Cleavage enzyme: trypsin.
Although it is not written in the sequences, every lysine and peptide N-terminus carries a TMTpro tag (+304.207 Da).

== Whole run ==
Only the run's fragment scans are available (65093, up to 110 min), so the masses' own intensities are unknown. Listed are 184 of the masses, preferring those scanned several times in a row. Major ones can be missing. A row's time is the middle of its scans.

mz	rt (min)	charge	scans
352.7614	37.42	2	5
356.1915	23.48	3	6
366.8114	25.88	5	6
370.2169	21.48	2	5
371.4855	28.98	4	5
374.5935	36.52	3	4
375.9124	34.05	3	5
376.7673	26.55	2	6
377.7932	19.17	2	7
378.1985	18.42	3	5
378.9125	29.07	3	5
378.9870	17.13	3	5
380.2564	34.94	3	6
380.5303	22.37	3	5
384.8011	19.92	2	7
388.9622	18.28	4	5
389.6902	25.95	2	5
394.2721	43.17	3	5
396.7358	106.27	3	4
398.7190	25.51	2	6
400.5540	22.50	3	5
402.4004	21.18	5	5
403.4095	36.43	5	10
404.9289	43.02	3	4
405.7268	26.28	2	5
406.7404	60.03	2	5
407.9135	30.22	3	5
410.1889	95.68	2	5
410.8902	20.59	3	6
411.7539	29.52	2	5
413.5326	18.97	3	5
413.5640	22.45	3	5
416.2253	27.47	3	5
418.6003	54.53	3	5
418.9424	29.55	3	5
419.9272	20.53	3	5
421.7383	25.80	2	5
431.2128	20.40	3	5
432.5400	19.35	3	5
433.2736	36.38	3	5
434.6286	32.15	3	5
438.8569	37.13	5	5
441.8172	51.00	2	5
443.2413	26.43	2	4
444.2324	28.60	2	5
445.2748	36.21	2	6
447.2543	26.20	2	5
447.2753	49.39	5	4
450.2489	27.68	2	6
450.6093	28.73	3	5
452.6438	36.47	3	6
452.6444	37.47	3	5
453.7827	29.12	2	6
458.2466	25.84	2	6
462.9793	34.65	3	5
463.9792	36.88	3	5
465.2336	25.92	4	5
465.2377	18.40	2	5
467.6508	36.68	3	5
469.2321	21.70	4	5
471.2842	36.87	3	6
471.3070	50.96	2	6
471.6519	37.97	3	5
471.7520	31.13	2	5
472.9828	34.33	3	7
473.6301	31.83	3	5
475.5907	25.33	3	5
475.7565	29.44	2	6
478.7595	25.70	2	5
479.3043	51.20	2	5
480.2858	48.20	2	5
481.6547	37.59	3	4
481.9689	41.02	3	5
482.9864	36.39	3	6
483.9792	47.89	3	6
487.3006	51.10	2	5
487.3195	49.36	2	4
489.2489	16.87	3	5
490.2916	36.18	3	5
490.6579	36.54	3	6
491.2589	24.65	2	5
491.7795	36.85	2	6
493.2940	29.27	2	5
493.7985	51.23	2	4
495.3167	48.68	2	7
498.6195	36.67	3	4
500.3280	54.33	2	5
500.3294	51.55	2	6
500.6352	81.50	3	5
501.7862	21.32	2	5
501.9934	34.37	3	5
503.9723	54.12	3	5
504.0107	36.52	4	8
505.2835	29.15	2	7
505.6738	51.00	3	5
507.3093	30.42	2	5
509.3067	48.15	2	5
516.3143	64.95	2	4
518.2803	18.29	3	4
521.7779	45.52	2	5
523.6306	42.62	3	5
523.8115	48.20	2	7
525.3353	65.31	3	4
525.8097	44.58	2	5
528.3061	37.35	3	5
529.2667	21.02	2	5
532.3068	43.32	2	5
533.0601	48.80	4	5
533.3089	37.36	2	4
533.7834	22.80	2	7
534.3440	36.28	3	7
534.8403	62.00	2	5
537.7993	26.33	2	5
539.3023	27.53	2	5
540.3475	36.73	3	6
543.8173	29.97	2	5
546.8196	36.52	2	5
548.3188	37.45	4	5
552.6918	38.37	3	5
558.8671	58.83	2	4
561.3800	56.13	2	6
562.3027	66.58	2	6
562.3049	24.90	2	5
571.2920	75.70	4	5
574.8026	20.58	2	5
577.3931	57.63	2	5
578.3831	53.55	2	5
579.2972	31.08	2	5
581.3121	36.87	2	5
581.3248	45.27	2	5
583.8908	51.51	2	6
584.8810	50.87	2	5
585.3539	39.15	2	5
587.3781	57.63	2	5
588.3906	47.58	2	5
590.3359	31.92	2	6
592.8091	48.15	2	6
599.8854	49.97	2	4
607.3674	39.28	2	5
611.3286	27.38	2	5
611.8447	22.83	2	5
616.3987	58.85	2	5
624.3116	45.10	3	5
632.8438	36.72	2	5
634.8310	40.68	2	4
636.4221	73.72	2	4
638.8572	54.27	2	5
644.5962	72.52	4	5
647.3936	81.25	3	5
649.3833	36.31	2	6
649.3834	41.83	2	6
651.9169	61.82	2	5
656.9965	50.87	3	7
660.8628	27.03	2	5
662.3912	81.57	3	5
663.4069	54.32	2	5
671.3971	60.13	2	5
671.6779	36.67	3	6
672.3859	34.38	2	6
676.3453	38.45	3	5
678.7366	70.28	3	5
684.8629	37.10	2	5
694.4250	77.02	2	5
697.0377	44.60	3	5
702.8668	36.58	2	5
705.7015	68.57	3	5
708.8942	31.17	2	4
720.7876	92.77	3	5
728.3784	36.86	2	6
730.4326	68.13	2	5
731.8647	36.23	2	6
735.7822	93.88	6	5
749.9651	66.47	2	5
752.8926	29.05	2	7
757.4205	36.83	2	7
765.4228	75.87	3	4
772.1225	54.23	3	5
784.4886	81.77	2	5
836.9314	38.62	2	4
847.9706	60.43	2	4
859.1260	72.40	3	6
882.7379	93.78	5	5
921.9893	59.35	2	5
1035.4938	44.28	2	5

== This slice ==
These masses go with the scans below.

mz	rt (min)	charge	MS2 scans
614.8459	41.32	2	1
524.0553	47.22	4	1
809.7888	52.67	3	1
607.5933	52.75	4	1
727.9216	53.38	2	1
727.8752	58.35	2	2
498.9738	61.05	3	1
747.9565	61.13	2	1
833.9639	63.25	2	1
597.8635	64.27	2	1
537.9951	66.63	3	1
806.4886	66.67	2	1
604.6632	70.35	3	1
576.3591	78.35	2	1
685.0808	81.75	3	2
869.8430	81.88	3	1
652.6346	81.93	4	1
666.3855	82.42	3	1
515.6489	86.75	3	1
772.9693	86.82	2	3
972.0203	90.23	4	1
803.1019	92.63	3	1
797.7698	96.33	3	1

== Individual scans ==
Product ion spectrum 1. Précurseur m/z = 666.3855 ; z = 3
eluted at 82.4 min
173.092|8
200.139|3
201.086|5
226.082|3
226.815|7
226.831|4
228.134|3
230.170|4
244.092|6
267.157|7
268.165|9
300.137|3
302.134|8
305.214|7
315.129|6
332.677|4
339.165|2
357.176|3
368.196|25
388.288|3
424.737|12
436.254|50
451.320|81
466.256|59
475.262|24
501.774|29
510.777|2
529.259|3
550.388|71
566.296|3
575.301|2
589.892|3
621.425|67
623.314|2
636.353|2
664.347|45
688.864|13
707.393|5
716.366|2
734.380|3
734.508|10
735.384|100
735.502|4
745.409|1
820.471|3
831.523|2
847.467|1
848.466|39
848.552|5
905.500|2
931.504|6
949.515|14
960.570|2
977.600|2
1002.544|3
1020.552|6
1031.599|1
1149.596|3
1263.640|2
Matched peaks: int. TA at 173.092, int. NL-CO at 200.139, int. AE at 201.086, int. EN-H2O at 226.082, int. NL at 228.134, int. EN at 244.092, int. PMA at 300.137, int. TAE at 302.134, intact tag at 305.214, int. AEN at 315.129, int. ENL-H2O at 339.165, int. ENL at 357.176, b1 at 436.254, y1 at 451.320, y2 at 550.388, y3 at 621.425, a3 at 636.353, b3 at 664.347, a4 at 707.393, y4 at 734.508, b4 at 735.384, a5 at 820.471, y5-NH3 at 831.523, b5 at 848.466, y5 at 848.552, b6-H2O at 931.504, b6 at 949.515, y6-NH3 at 960.570, y6 at 977.600, b7-H2O at 1002.544, b7 at 1020.552, y7-NH3 at 1031.599, b8 at 1149.596, b9 at 1263.640
Candidates:
* MPMAITAENLAVK (99%)

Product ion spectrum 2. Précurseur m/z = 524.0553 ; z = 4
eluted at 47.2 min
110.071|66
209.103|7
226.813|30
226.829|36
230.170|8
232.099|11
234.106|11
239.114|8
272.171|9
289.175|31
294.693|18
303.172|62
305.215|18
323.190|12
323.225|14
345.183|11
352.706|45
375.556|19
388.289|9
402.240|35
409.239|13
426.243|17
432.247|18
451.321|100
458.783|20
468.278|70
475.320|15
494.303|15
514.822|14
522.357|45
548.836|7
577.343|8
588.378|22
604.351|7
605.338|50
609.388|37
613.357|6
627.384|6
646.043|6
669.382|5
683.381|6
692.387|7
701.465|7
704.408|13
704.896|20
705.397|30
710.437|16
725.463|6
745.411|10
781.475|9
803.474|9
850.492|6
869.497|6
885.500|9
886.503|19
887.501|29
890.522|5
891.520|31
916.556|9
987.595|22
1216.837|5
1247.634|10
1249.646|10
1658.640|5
Matched peaks: immonium H at 110.071, int. AH at 209.103, int. HT at 239.114, b2++ at 303.172, intact tag at 305.215, b3++ at 352.706, b7+++ at 375.556, b4++ at 402.240, b8+++ at 409.239, y6-NH3++ at 426.243, y1 at 451.321, b5++ at 458.783, b1 at 468.278, b6++ at 494.303, y2 at 522.357, a2 at 577.343, b8-H2O++ at 604.351, b2 at 605.338, y3 at 609.388, b8++ at 613.357, b10-H2O++ at 683.381, b10++ at 692.387, b3 at 704.408, y4 at 710.437, y5 at 781.475, b4 at 803.474, y6-H2O at 850.492, b5 at 916.556, b6 at 987.595
Candidates:
* YHVVLAHTSATSAK (99%)

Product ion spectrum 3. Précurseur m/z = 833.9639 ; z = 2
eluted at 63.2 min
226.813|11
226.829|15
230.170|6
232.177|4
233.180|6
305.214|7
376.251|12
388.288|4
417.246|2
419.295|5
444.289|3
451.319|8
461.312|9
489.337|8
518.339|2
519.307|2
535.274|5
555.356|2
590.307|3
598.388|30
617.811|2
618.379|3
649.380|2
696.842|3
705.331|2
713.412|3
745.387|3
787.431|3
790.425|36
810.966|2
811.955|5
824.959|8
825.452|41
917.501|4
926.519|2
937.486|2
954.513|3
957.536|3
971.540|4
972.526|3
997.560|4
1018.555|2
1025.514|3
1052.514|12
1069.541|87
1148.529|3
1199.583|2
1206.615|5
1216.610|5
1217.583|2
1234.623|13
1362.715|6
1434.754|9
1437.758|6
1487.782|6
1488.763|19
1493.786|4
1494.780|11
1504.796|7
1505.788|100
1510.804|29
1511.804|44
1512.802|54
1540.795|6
Matched peaks: intact tag at 305.214, y1 at 451.319, b1 at 461.312, b2 at 518.339, b7++ at 535.274, y2 at 598.388, b3 at 649.380, y3 at 713.412, b5-NH3 at 790.425, parent-H2O++ at 824.959, parent-NH3++ at 825.452, y5 at 917.501, a6 at 926.519, b6-NH3 at 937.486, b6 at 954.513, y6 at 1018.555, b7-NH3 at 1052.514, b7 at 1069.541, b8-NH3 at 1199.583, y8 at 1206.615, b8 at 1216.610
Candidates:
* RGMTGFDFK (99%)

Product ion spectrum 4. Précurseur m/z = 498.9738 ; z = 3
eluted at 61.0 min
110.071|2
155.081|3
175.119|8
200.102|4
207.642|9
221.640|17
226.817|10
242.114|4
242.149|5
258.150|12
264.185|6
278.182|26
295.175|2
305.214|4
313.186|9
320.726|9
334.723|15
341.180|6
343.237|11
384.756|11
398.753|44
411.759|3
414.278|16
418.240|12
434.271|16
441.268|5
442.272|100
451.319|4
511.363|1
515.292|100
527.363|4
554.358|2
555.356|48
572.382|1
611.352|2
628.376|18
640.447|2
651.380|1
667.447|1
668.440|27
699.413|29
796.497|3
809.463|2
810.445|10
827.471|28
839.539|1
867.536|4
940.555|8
Matched peaks: immonium H at 110.071, int. PG at 155.081, y1 at 175.119, int. QA at 200.102, b1++ at 221.640, int. PGS at 242.114, int. LQ at 242.149, y5++ at 258.150, b2++ at 278.182, intact tag at 305.214, int. LQA at 313.186, b3++ at 334.723, int. PGSV at 341.180, b4++ at 398.753, a1 at 414.278, y4 at 418.240, b5++ at 434.271, b1 at 442.272, y5 at 515.292, a2 at 527.363, b2 at 555.356, y6-NH3 at 611.352, y6 at 628.376, a3 at 640.447, b3 at 668.440, y7 at 699.413, b4 at 796.497, y8-H2O at 809.463, y8-NH3 at 810.445, y8 at 827.471, a5 at 839.539, b5 at 867.536, y9 at 940.555
Candidates:
* HLLQALPGSVR (99%)

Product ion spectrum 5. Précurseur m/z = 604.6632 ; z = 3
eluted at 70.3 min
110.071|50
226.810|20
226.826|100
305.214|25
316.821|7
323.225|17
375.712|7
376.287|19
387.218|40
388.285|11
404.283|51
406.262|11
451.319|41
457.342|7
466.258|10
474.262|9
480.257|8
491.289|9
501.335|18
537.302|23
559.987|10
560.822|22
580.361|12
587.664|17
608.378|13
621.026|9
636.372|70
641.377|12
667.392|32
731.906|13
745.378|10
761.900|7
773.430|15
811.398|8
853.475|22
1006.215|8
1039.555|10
Matched peaks: immonium H at 110.071, intact tag at 305.214, b4++ at 387.218, b1 at 406.262, y1 at 451.319, b5++ at 480.257, b2 at 537.302, y2 at 580.361, a3 at 608.378, b3 at 636.372, y3 at 667.392, b4 at 773.430, y4 at 853.475, y5 at 1039.555
Candidates:
* TMVHWWSQ(deam)K (99%)

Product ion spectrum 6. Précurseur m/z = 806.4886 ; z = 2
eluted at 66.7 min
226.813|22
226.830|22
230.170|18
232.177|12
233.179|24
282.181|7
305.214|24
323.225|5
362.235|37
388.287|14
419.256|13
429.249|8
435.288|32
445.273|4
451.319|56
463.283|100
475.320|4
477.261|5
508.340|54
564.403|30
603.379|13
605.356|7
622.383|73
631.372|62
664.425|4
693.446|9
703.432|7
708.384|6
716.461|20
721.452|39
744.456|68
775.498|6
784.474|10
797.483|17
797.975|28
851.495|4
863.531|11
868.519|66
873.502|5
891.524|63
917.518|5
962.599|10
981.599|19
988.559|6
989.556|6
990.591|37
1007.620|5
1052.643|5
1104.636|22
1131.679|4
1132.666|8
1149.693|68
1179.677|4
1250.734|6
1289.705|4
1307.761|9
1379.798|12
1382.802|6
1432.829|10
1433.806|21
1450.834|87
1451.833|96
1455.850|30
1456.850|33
Matched peaks: int. PAI at 282.181, intact tag at 305.214, b1 at 362.235, int. PAIF at 429.249, a2 at 435.288, b2-H2O at 445.273, y1 at 451.319, b2 at 463.283, y2 at 508.340, a4 at 603.379, y3-NH3 at 605.356, y3 at 622.383, b4 at 631.372, a5 at 716.461, y4 at 721.452, b5 at 744.456, parent-H2O++ at 797.483, parent-NH3++ at 797.975, y5-NH3 at 851.495, a6 at 863.531, y5 at 868.519, b6 at 891.524, a7 at 962.599, y6 at 981.599, b7 at 990.591, y7 at 1052.643, b8 at 1104.636, y8-NH3 at 1132.666, y8 at 1149.693, y9 at 1250.734
Candidates:
* GTPAIFVNGK (99%)

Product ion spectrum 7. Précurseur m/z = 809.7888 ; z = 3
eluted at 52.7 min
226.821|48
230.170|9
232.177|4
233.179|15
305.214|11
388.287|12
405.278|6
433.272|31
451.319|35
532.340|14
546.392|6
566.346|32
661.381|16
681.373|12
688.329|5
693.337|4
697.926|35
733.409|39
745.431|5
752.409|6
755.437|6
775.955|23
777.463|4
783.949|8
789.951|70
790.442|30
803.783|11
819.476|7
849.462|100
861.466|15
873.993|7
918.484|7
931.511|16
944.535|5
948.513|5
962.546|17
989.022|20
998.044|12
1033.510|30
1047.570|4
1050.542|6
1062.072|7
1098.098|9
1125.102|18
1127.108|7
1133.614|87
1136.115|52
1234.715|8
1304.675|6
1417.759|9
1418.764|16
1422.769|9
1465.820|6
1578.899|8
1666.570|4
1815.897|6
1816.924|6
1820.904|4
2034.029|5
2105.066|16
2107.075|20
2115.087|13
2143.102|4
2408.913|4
Matched peaks: intact tag at 305.214, a1 at 405.278, b1 at 433.272, y1 at 451.319, b2 at 532.340, int. KL at 546.392, y2 at 566.346, b3 at 661.381, y3 at 681.373, y7++ at 697.926, b8++ at 733.409, y4 at 752.409, y8++ at 755.437, y9++ at 783.949, b9++ at 789.951, parent-H2O+++ at 803.783, y10++ at 819.476, y5 at 849.462, b5 at 861.466, b11++ at 873.993, b6 at 918.484, b12++ at 931.511, y6-H2O at 944.535, y12++ at 948.513, y6 at 962.546, b13++ at 989.022, y13++ at 998.044, b7 at 1033.510, b8 at 1465.820, b9 at 1578.899
Candidates:
* QVEEAGDKLPADDK (99%)

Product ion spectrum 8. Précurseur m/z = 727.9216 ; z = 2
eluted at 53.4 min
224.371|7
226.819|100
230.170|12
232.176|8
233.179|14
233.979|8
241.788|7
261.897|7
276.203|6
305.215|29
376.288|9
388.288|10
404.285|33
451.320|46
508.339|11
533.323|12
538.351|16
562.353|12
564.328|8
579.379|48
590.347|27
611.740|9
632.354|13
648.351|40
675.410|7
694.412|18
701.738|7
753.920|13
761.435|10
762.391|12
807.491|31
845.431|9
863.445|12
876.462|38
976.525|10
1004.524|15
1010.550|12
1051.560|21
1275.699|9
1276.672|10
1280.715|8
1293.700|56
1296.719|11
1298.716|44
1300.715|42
Matched peaks: intact tag at 305.215, a1 at 376.288, b1 at 404.285, y1 at 451.320, b2 at 533.323, y2-NH3 at 562.353, y2 at 579.379, b3 at 648.351, y3 at 694.412, b4 at 761.435, y4 at 807.491, b5 at 876.462, a6 at 976.525, b6 at 1004.524, y6 at 1051.560
Candidates:
* VEDLDQK (99%)

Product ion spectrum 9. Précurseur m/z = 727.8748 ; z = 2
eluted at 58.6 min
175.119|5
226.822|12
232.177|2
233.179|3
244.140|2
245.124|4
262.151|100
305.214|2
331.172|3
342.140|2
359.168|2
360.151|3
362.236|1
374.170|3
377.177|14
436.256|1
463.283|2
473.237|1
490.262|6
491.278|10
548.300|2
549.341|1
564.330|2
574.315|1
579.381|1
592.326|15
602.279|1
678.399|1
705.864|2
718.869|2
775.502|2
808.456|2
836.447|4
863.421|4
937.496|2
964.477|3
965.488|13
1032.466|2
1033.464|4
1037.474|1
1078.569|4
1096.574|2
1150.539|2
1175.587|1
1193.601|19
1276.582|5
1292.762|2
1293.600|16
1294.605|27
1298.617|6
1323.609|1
Matched peaks: y1 at 175.119, y2-H2O at 244.140, y2-NH3 at 245.124, y2 at 262.151, intact tag at 305.214, y3-H2O at 359.168, y3-NH3 at 360.151, b1 at 362.236, int. PFE at 374.170, y3 at 377.177, a2 at 463.283, y4-NH3 at 473.237, y4 at 490.262, b2 at 491.278, a3 at 564.330, b3-H2O at 574.315, b3 at 592.326, y5-NH3 at 602.279, parent-H2O++ at 718.869, a5 at 808.456, b5 at 836.447, y7 at 863.421, a6 at 937.496, y8 at 964.477, b6 at 965.488, b7 at 1078.569, b8-H2O at 1175.587, b8 at 1193.601
Candidates:
* GETPFEIN(deam)SR (99%)

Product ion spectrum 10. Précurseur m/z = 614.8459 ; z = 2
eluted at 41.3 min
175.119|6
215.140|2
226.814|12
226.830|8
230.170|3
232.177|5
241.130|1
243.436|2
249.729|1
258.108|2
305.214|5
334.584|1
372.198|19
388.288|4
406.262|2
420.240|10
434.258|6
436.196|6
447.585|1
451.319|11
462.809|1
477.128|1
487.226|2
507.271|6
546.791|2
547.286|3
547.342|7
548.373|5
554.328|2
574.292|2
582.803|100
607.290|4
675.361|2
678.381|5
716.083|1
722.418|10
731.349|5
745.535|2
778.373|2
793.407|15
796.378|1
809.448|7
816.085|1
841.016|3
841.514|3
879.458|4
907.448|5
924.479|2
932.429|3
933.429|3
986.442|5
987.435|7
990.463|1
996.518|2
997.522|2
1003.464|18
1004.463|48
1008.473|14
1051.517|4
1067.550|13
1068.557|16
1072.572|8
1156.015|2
Matched peaks: y1 at 175.119, intact tag at 305.214, b1 at 420.240, b2 at 507.271, y6 at 722.418, y7 at 809.448
Candidates:
* DSSFLSLR (85%)
Probable second peptide in the scan: ELMDNM(ox)R [z=2] - y3 at 436.196, b2 at 547.342, b3 at 678.381, b4 at 793.407, b5 at 907.448

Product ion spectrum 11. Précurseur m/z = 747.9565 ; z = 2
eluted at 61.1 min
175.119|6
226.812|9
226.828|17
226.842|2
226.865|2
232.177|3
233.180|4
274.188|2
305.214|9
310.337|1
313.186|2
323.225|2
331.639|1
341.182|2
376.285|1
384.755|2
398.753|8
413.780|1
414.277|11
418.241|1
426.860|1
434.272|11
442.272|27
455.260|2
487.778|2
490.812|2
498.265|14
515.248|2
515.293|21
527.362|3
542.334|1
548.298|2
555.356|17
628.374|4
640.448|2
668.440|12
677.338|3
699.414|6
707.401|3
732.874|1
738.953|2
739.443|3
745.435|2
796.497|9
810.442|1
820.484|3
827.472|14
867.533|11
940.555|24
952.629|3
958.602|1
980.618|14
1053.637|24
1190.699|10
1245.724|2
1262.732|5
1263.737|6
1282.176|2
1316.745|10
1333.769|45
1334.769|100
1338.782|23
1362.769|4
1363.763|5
Same neutral mass as scan 4, in a different charge state and at about the same time. Shared peaks include that scan's b5++, y1, y4, y5, y6, y7, y8 and y9.
Matched peaks: y1 at 175.119, y2 at 274.188, intact tag at 305.214, int. LQA at 313.186, int. PGSV at 341.182, a1 at 414.277, y4 at 418.241, b5++ at 434.272, b1 at 442.272, b6++ at 490.812, y5-NH3 at 498.265, y5 at 515.293, a2 at 527.362, b2 at 555.356, y6 at 628.374, a3 at 640.448, b3 at 668.440, y7 at 699.414, parent-H2O++ at 738.953, parent-NH3++ at 739.443, b4 at 796.497, y8-NH3 at 810.442, y8 at 827.472, b5 at 867.533, y9 at 940.555, a6 at 952.629, b6 at 980.618, y10 at 1053.637
Candidates:
* HLLQALPGSVR (99%)

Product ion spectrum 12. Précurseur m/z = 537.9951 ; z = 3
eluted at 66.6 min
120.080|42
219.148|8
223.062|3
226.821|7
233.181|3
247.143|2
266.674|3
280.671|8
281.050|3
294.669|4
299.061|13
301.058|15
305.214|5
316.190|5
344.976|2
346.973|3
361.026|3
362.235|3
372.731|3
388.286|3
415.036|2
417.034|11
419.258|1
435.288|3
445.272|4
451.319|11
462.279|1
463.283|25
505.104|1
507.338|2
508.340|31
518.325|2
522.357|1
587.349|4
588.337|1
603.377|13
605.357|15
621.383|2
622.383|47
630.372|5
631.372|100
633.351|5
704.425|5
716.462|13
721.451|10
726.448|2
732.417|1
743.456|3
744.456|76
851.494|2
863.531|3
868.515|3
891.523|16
The same neutral mass as scan 6, in a different charge state and at about the same time. The peaks in common include that scan's b4, b5, b6, y1, y2, y3, y4 and y5.
Matched peaks: immonium F at 120.080, int. FV-CO at 219.148, int. FV at 247.143, intact tag at 305.214, b1 at 362.235, a2 at 435.288, b2-H2O at 445.272, y1 at 451.319, b2 at 463.283, y2 at 508.340, a4 at 603.377, y3-NH3 at 605.357, y3 at 622.383, b4 at 631.372, y4-NH3 at 704.425, a5 at 716.462, y4 at 721.451, b5-H2O at 726.448, b5 at 744.456, y5-NH3 at 851.494, a6 at 863.531, y5 at 868.515, b6 at 891.523
Candidates:
* GTPAIFVNGK (99%)

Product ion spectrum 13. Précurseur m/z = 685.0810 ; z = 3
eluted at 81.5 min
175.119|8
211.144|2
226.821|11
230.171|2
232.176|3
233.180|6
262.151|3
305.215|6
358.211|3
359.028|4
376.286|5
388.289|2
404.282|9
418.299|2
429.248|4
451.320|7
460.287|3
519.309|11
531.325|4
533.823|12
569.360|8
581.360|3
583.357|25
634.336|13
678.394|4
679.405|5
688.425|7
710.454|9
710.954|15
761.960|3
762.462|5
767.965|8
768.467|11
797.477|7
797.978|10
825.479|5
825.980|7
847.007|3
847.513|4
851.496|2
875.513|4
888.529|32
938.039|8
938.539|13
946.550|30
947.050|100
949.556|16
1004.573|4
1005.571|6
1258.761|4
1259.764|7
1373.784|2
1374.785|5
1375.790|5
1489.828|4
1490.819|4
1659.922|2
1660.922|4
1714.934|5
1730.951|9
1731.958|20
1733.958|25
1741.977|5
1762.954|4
Matched peaks: y1 at 175.119, y2 at 262.151, intact tag at 305.215, int. PLF at 358.211, a1 at 376.286, b1 at 404.282, int. PLFA at 429.248, y4 at 460.287, b2 at 519.309, y5 at 531.325, b4++ at 533.823, b5++ at 583.357, b3 at 634.336, y6 at 678.394, parent-NH3+++ at 679.405, b7++ at 688.425, y10++ at 710.454, y10++ M+1 at 710.954, b8++ at 761.960, b8++ M+1 at 762.462, y11++ at 767.965, y11++ M+1 at 768.467, b9++ at 797.477, b9++ M+1 at 797.978, y12++ at 825.479, y12++ M+1 at 825.980, b10++ at 847.007, b10++ M+1 at 847.513, y8 at 888.529
Candidates:
* VDDKVPLFAVVSR (99%)

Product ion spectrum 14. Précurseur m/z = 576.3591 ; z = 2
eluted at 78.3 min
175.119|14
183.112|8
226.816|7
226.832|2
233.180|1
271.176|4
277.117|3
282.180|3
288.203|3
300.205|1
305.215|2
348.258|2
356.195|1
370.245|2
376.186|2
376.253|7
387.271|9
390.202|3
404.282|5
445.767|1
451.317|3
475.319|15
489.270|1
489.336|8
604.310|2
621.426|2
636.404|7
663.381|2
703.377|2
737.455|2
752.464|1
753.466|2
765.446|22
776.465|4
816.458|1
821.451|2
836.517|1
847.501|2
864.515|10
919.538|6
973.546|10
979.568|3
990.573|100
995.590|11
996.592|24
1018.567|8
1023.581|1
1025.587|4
Matched peaks: y1 at 175.119, y2-NH3 at 271.176, y2 at 288.203, intact tag at 305.215, a1 at 348.258, y3-NH3 at 370.245, int. FEV at 376.186, b1 at 376.253, y3 at 387.271, int. IFE at 390.202, int. IFEV at 489.270, b2 at 489.336, b3 at 636.404, y5 at 663.381, a4 at 737.455, b4 at 765.446, y6 at 776.465, a5 at 836.517, b5 at 864.515
Candidates:
* AIFEVIR (99%)

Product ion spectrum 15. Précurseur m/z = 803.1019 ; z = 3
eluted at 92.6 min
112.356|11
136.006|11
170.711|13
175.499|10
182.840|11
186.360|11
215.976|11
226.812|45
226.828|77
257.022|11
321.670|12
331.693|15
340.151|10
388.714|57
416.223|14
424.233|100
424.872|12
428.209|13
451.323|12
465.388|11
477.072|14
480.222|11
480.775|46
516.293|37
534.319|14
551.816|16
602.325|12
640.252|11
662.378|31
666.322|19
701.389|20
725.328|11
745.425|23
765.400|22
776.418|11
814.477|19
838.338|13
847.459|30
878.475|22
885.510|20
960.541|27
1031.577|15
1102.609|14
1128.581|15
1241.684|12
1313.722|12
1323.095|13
Matched peaks: y4-CH4SO at 416.223, int. AIDQ at 428.209, y4 at 480.222, b3 at 534.319, y6-CH4SO at 602.325, b4 at 662.378, y6 at 666.322, y7-CH4SO at 701.389, b5 at 776.418, y8-CH4SO at 814.477, b6 at 847.459, y8 at 878.475, y9-CH4SO at 885.510, b7 at 960.541, b8 at 1031.577, b9 at 1102.609, y12-CH4SO at 1241.684
Candidates:
* ASAQNALAAIDQAIVSVSAM(ox)R (99%)

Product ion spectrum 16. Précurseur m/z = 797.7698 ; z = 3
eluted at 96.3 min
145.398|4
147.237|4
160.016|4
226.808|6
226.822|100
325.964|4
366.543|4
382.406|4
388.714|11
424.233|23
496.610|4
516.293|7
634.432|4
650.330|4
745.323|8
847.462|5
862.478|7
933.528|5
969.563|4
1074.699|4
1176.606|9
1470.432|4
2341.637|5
Against scan 15, the neutral mass is about 16.00 Da lighter. The peaks in common include that scan's b6. Shifted by that mass: that scan's y6 to 650.330, y8 to 862.478.
Matched peaks: y6 at 650.330, b6 at 847.462, y8 at 862.478, y9 at 933.528, y11 at 1176.606
Candidates:
* ASAQNALAAIDQAIVSVSAMR (90%)

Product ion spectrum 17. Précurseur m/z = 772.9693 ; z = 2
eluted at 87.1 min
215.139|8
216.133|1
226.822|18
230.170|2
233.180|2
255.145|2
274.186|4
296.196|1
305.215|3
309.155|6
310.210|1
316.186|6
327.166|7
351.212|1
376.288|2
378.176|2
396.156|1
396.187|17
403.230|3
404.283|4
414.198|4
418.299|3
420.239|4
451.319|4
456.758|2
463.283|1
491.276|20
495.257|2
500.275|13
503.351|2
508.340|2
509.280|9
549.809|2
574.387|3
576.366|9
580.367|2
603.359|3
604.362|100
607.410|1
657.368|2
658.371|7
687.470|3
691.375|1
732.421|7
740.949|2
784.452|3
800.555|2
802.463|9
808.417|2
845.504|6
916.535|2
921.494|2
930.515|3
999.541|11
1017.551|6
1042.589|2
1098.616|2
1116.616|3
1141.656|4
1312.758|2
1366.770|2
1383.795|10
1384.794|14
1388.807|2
Matched peaks: y2 at 274.186, intact tag at 305.215, a1 at 376.288, y3 at 403.230, b1 at 404.283, b2 at 503.351, b3 at 574.387, b4 at 687.470, b5 at 800.555, y9 at 1042.589, y10 at 1141.656
Candidates:
* VVAILLNDEVR (90%)

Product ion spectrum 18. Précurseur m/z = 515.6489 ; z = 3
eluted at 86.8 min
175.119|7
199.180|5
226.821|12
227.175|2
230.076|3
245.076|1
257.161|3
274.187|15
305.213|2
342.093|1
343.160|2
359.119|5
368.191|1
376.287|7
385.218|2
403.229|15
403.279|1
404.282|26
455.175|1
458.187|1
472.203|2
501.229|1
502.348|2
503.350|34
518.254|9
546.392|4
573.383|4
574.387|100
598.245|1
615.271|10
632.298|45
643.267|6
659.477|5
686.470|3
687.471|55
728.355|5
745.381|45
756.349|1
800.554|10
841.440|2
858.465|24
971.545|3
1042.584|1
Same neutral mass as scan 17, at another charge and at about the same time. The peaks in common include scan 17's b1, b2, b3, b4, b5, y2, y3 and y9.
Matched peaks: y1 at 175.119, int. IL-CO at 199.180, int. IL at 227.175, int. ND at 230.076, int. DE at 245.076, y2-NH3 at 257.161, y2 at 274.187, intact tag at 305.213, int. LND at 343.160, int. NDE at 359.119, a1 at 376.287, y3-H2O at 385.218, y3 at 403.229, b1 at 404.282, int. NDEV at 458.187, int. LNDE at 472.203, y4-NH3 at 501.229, b2 at 503.350, y4 at 518.254, a3 at 546.392, b3 at 574.387, y5-NH3 at 615.271, y5 at 632.298, a4 at 659.477, b4 at 687.471, y6-NH3 at 728.355, y6 at 745.381, b5 at 800.554, y7-NH3 at 841.440, y7 at 858.465, y8 at 971.545, y9 at 1042.584
Candidates:
* VVAILLNDEVR (99%)

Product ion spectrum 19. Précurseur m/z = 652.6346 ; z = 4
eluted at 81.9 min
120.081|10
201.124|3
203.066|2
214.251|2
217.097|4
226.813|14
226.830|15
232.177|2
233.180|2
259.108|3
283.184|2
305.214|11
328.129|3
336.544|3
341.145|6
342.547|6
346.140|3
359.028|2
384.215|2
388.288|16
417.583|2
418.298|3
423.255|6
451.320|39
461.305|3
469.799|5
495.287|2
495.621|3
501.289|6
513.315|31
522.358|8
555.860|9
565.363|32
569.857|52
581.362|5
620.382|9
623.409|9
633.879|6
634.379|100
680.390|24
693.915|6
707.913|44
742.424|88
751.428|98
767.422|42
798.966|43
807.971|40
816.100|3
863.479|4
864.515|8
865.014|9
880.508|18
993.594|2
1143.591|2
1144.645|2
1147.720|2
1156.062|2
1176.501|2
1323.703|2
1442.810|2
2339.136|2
Matched peaks: immonium F at 120.081, int. SL at 201.124, int. SD at 203.066, y2++ at 283.184, intact tag at 305.214, y4++ at 384.215, y1 at 451.320, b3++ at 469.799, b4++ at 513.315, y2 at 565.363, b5++ at 569.857, b6++ at 634.379, y3 at 680.390, b7++ at 707.913, b8-H2O++ at 742.424, b8++ at 751.428, y4 at 767.422, b9-H2O++ at 798.966, b9++ at 807.971, y5-NH3 at 863.479, b10++ at 864.515, b10++ M+1 at 865.014, y5 at 880.508, y6 at 993.594
Candidates:
* KSNSLEFSLLLSDNK (99%)

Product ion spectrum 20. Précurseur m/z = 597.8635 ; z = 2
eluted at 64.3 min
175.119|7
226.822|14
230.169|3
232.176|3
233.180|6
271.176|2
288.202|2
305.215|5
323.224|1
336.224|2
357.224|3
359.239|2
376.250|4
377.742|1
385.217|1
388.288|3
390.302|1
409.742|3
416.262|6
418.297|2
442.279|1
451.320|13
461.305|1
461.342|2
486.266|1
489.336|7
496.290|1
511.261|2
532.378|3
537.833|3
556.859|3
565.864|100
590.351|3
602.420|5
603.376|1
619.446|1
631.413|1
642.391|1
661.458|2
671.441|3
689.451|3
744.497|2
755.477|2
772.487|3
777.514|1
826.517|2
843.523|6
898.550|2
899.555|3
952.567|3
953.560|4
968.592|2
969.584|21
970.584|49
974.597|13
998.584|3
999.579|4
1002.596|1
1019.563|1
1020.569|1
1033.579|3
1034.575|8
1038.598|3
Matched peaks: y1 at 175.119, y2-NH3 at 271.176, y2 at 288.202, intact tag at 305.215, y3 at 359.239, b1 at 376.250, y4-CH4SO at 442.279, a2 at 461.342, b2 at 489.336, parent-CH4SO++ at 565.864, b3 at 602.420, y6-CH4SO at 642.391, a4 at 661.458, b4-H2O at 671.441, b4 at 689.451, y7-CH4SO at 755.477, b5-CH4SO at 772.487, b6-CH4SO at 843.523, b7-H2O at 1002.596
Candidates:
* ALLSM(ox)AIR (90%)

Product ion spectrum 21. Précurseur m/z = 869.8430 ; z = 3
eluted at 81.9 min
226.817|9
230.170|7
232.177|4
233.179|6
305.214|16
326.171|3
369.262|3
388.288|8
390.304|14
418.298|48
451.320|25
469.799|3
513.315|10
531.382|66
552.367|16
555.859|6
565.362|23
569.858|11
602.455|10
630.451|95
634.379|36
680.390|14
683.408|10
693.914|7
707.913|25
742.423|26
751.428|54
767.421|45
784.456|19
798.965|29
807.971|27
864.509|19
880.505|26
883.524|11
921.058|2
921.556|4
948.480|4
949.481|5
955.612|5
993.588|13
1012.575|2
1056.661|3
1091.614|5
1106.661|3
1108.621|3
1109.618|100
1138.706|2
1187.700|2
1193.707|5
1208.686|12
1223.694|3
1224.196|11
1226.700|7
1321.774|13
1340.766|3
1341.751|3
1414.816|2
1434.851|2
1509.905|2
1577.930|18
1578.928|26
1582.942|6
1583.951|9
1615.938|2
The same neutral mass as scan 19, in a different charge state and at about the same time. Recurring here: scan 19's b9++, b10++, y1, y2, y3, y4, y5 and y6.
Matched peaks: intact tag at 305.214, b1++ at 369.262, y1 at 451.320, b3++ at 469.799, b4++ at 513.315, y2 at 565.362, b5++ at 569.858, b6++ at 634.379, y3 at 680.390, b7++ at 707.913, b8-H2O++ at 742.423, b8++ at 751.428, y4 at 767.421, b9-H2O++ at 798.965, b9++ at 807.971, b10++ at 864.509, y5 at 880.505, b11++ at 921.058, b3-NH3 at 921.556, y6 at 993.588, b5 at 1138.706, y8 at 1193.707, y9 at 1340.766, b7 at 1414.816
Candidates:
* KSNSLEFSLLLSDNK (99%)
Probable second peptide in the scan: ILVPEVTMTK [z=2] - b2 at 531.382, y2 at 552.367, b3 at 630.451, y3 at 683.408, y4 at 784.456, y5 at 883.524, b6 at 955.612, b7 at 1056.661, y7 at 1109.618, b8 at 1187.700, y8 at 1208.686, y9 at 1321.774

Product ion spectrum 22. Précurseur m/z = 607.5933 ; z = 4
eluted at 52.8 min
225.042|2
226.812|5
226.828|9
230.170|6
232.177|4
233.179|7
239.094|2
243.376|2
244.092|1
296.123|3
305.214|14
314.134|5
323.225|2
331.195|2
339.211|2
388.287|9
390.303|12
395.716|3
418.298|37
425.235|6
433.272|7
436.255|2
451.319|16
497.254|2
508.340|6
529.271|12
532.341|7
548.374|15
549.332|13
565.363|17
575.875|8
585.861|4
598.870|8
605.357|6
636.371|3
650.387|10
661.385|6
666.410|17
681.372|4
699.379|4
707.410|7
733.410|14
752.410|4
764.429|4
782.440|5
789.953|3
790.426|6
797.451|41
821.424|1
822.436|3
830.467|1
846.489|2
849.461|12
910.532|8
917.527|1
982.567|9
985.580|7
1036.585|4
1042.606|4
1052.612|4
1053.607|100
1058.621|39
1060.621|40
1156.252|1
The same neutral mass as scan 7, in a different charge state and at about the same time. The peaks in common include scan 7's b2, b3, b8++, b9++, y1, y3, y4 and y5.
Matched peaks: intact tag at 305.214, y5++ at 425.235, b1 at 433.272, y1 at 451.319, b2 at 532.341, b3 at 661.385, y3 at 681.372, b8++ at 733.410, y4 at 752.410, b9++ at 789.953, b4 at 790.426, y5 at 849.461
Candidates:
* QVEEAGDKLPADDK (90%)

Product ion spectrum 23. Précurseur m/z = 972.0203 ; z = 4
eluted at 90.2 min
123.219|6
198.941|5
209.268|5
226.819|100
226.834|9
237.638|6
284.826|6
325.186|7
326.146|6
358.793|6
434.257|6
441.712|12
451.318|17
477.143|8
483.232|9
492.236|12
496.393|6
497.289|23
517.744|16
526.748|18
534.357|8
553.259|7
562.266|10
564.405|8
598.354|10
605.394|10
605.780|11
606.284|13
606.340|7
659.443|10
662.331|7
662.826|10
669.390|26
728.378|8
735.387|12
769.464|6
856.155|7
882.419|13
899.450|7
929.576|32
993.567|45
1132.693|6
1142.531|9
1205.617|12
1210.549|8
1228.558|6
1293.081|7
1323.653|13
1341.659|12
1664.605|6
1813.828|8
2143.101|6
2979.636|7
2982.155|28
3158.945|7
Matched peaks: int. PQV at 325.186, b1 at 434.257, y1 at 451.318, y6++ at 497.289, y2-CH4SO at 534.357, y2 at 598.354, y3-CH4SO at 605.394, b3 at 606.340, y3 at 669.390, b4 at 735.387, b5 at 882.419, y6-CH4SO at 929.576, y6 at 993.567, b9-H2O at 1210.549, b9 at 1228.558, b10-H2O at 1323.653, b10 at 1341.659
Candidates:
* ETAEM(ox)TSASILQNTAVSVLAQANQLPQVAM(ox)K (90%)

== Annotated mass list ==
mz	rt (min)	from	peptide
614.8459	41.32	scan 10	DSSFLSLR
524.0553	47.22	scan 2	YHVVLAHTSATSAK
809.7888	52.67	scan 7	QVEEAGDKLPADDK
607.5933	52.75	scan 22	QVEEAGDKLPADDK
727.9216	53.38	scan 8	VEDLDQK
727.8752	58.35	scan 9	GETPFEIN(deam)SR
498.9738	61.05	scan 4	HLLQALPGSVR
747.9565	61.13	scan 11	HLLQALPGSVR
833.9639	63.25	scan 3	RGMTGFDFK
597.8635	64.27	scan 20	ALLSM(ox)AIR
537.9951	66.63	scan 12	GTPAIFVNGK
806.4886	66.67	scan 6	GTPAIFVNGK
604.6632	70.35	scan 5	TMVHWWSQ(deam)K
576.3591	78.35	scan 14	AIFEVIR
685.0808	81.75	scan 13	VDDKVPLFAVVSR
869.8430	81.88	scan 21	KSNSLEFSLLLSDNK
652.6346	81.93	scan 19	KSNSLEFSLLLSDNK
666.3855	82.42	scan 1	MPMAITAENLAVK
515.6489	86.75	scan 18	VVAILLNDEVR
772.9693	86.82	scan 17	VVAILLNDEVR
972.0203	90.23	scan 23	ETAEM(ox)TSASILQNTAVSVLAQANQLPQVAM(ox)K
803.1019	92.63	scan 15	ASAQNALAAIDQAIVSVSAM(ox)R
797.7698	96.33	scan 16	ASAQNALAAIDQAIVSVSAMR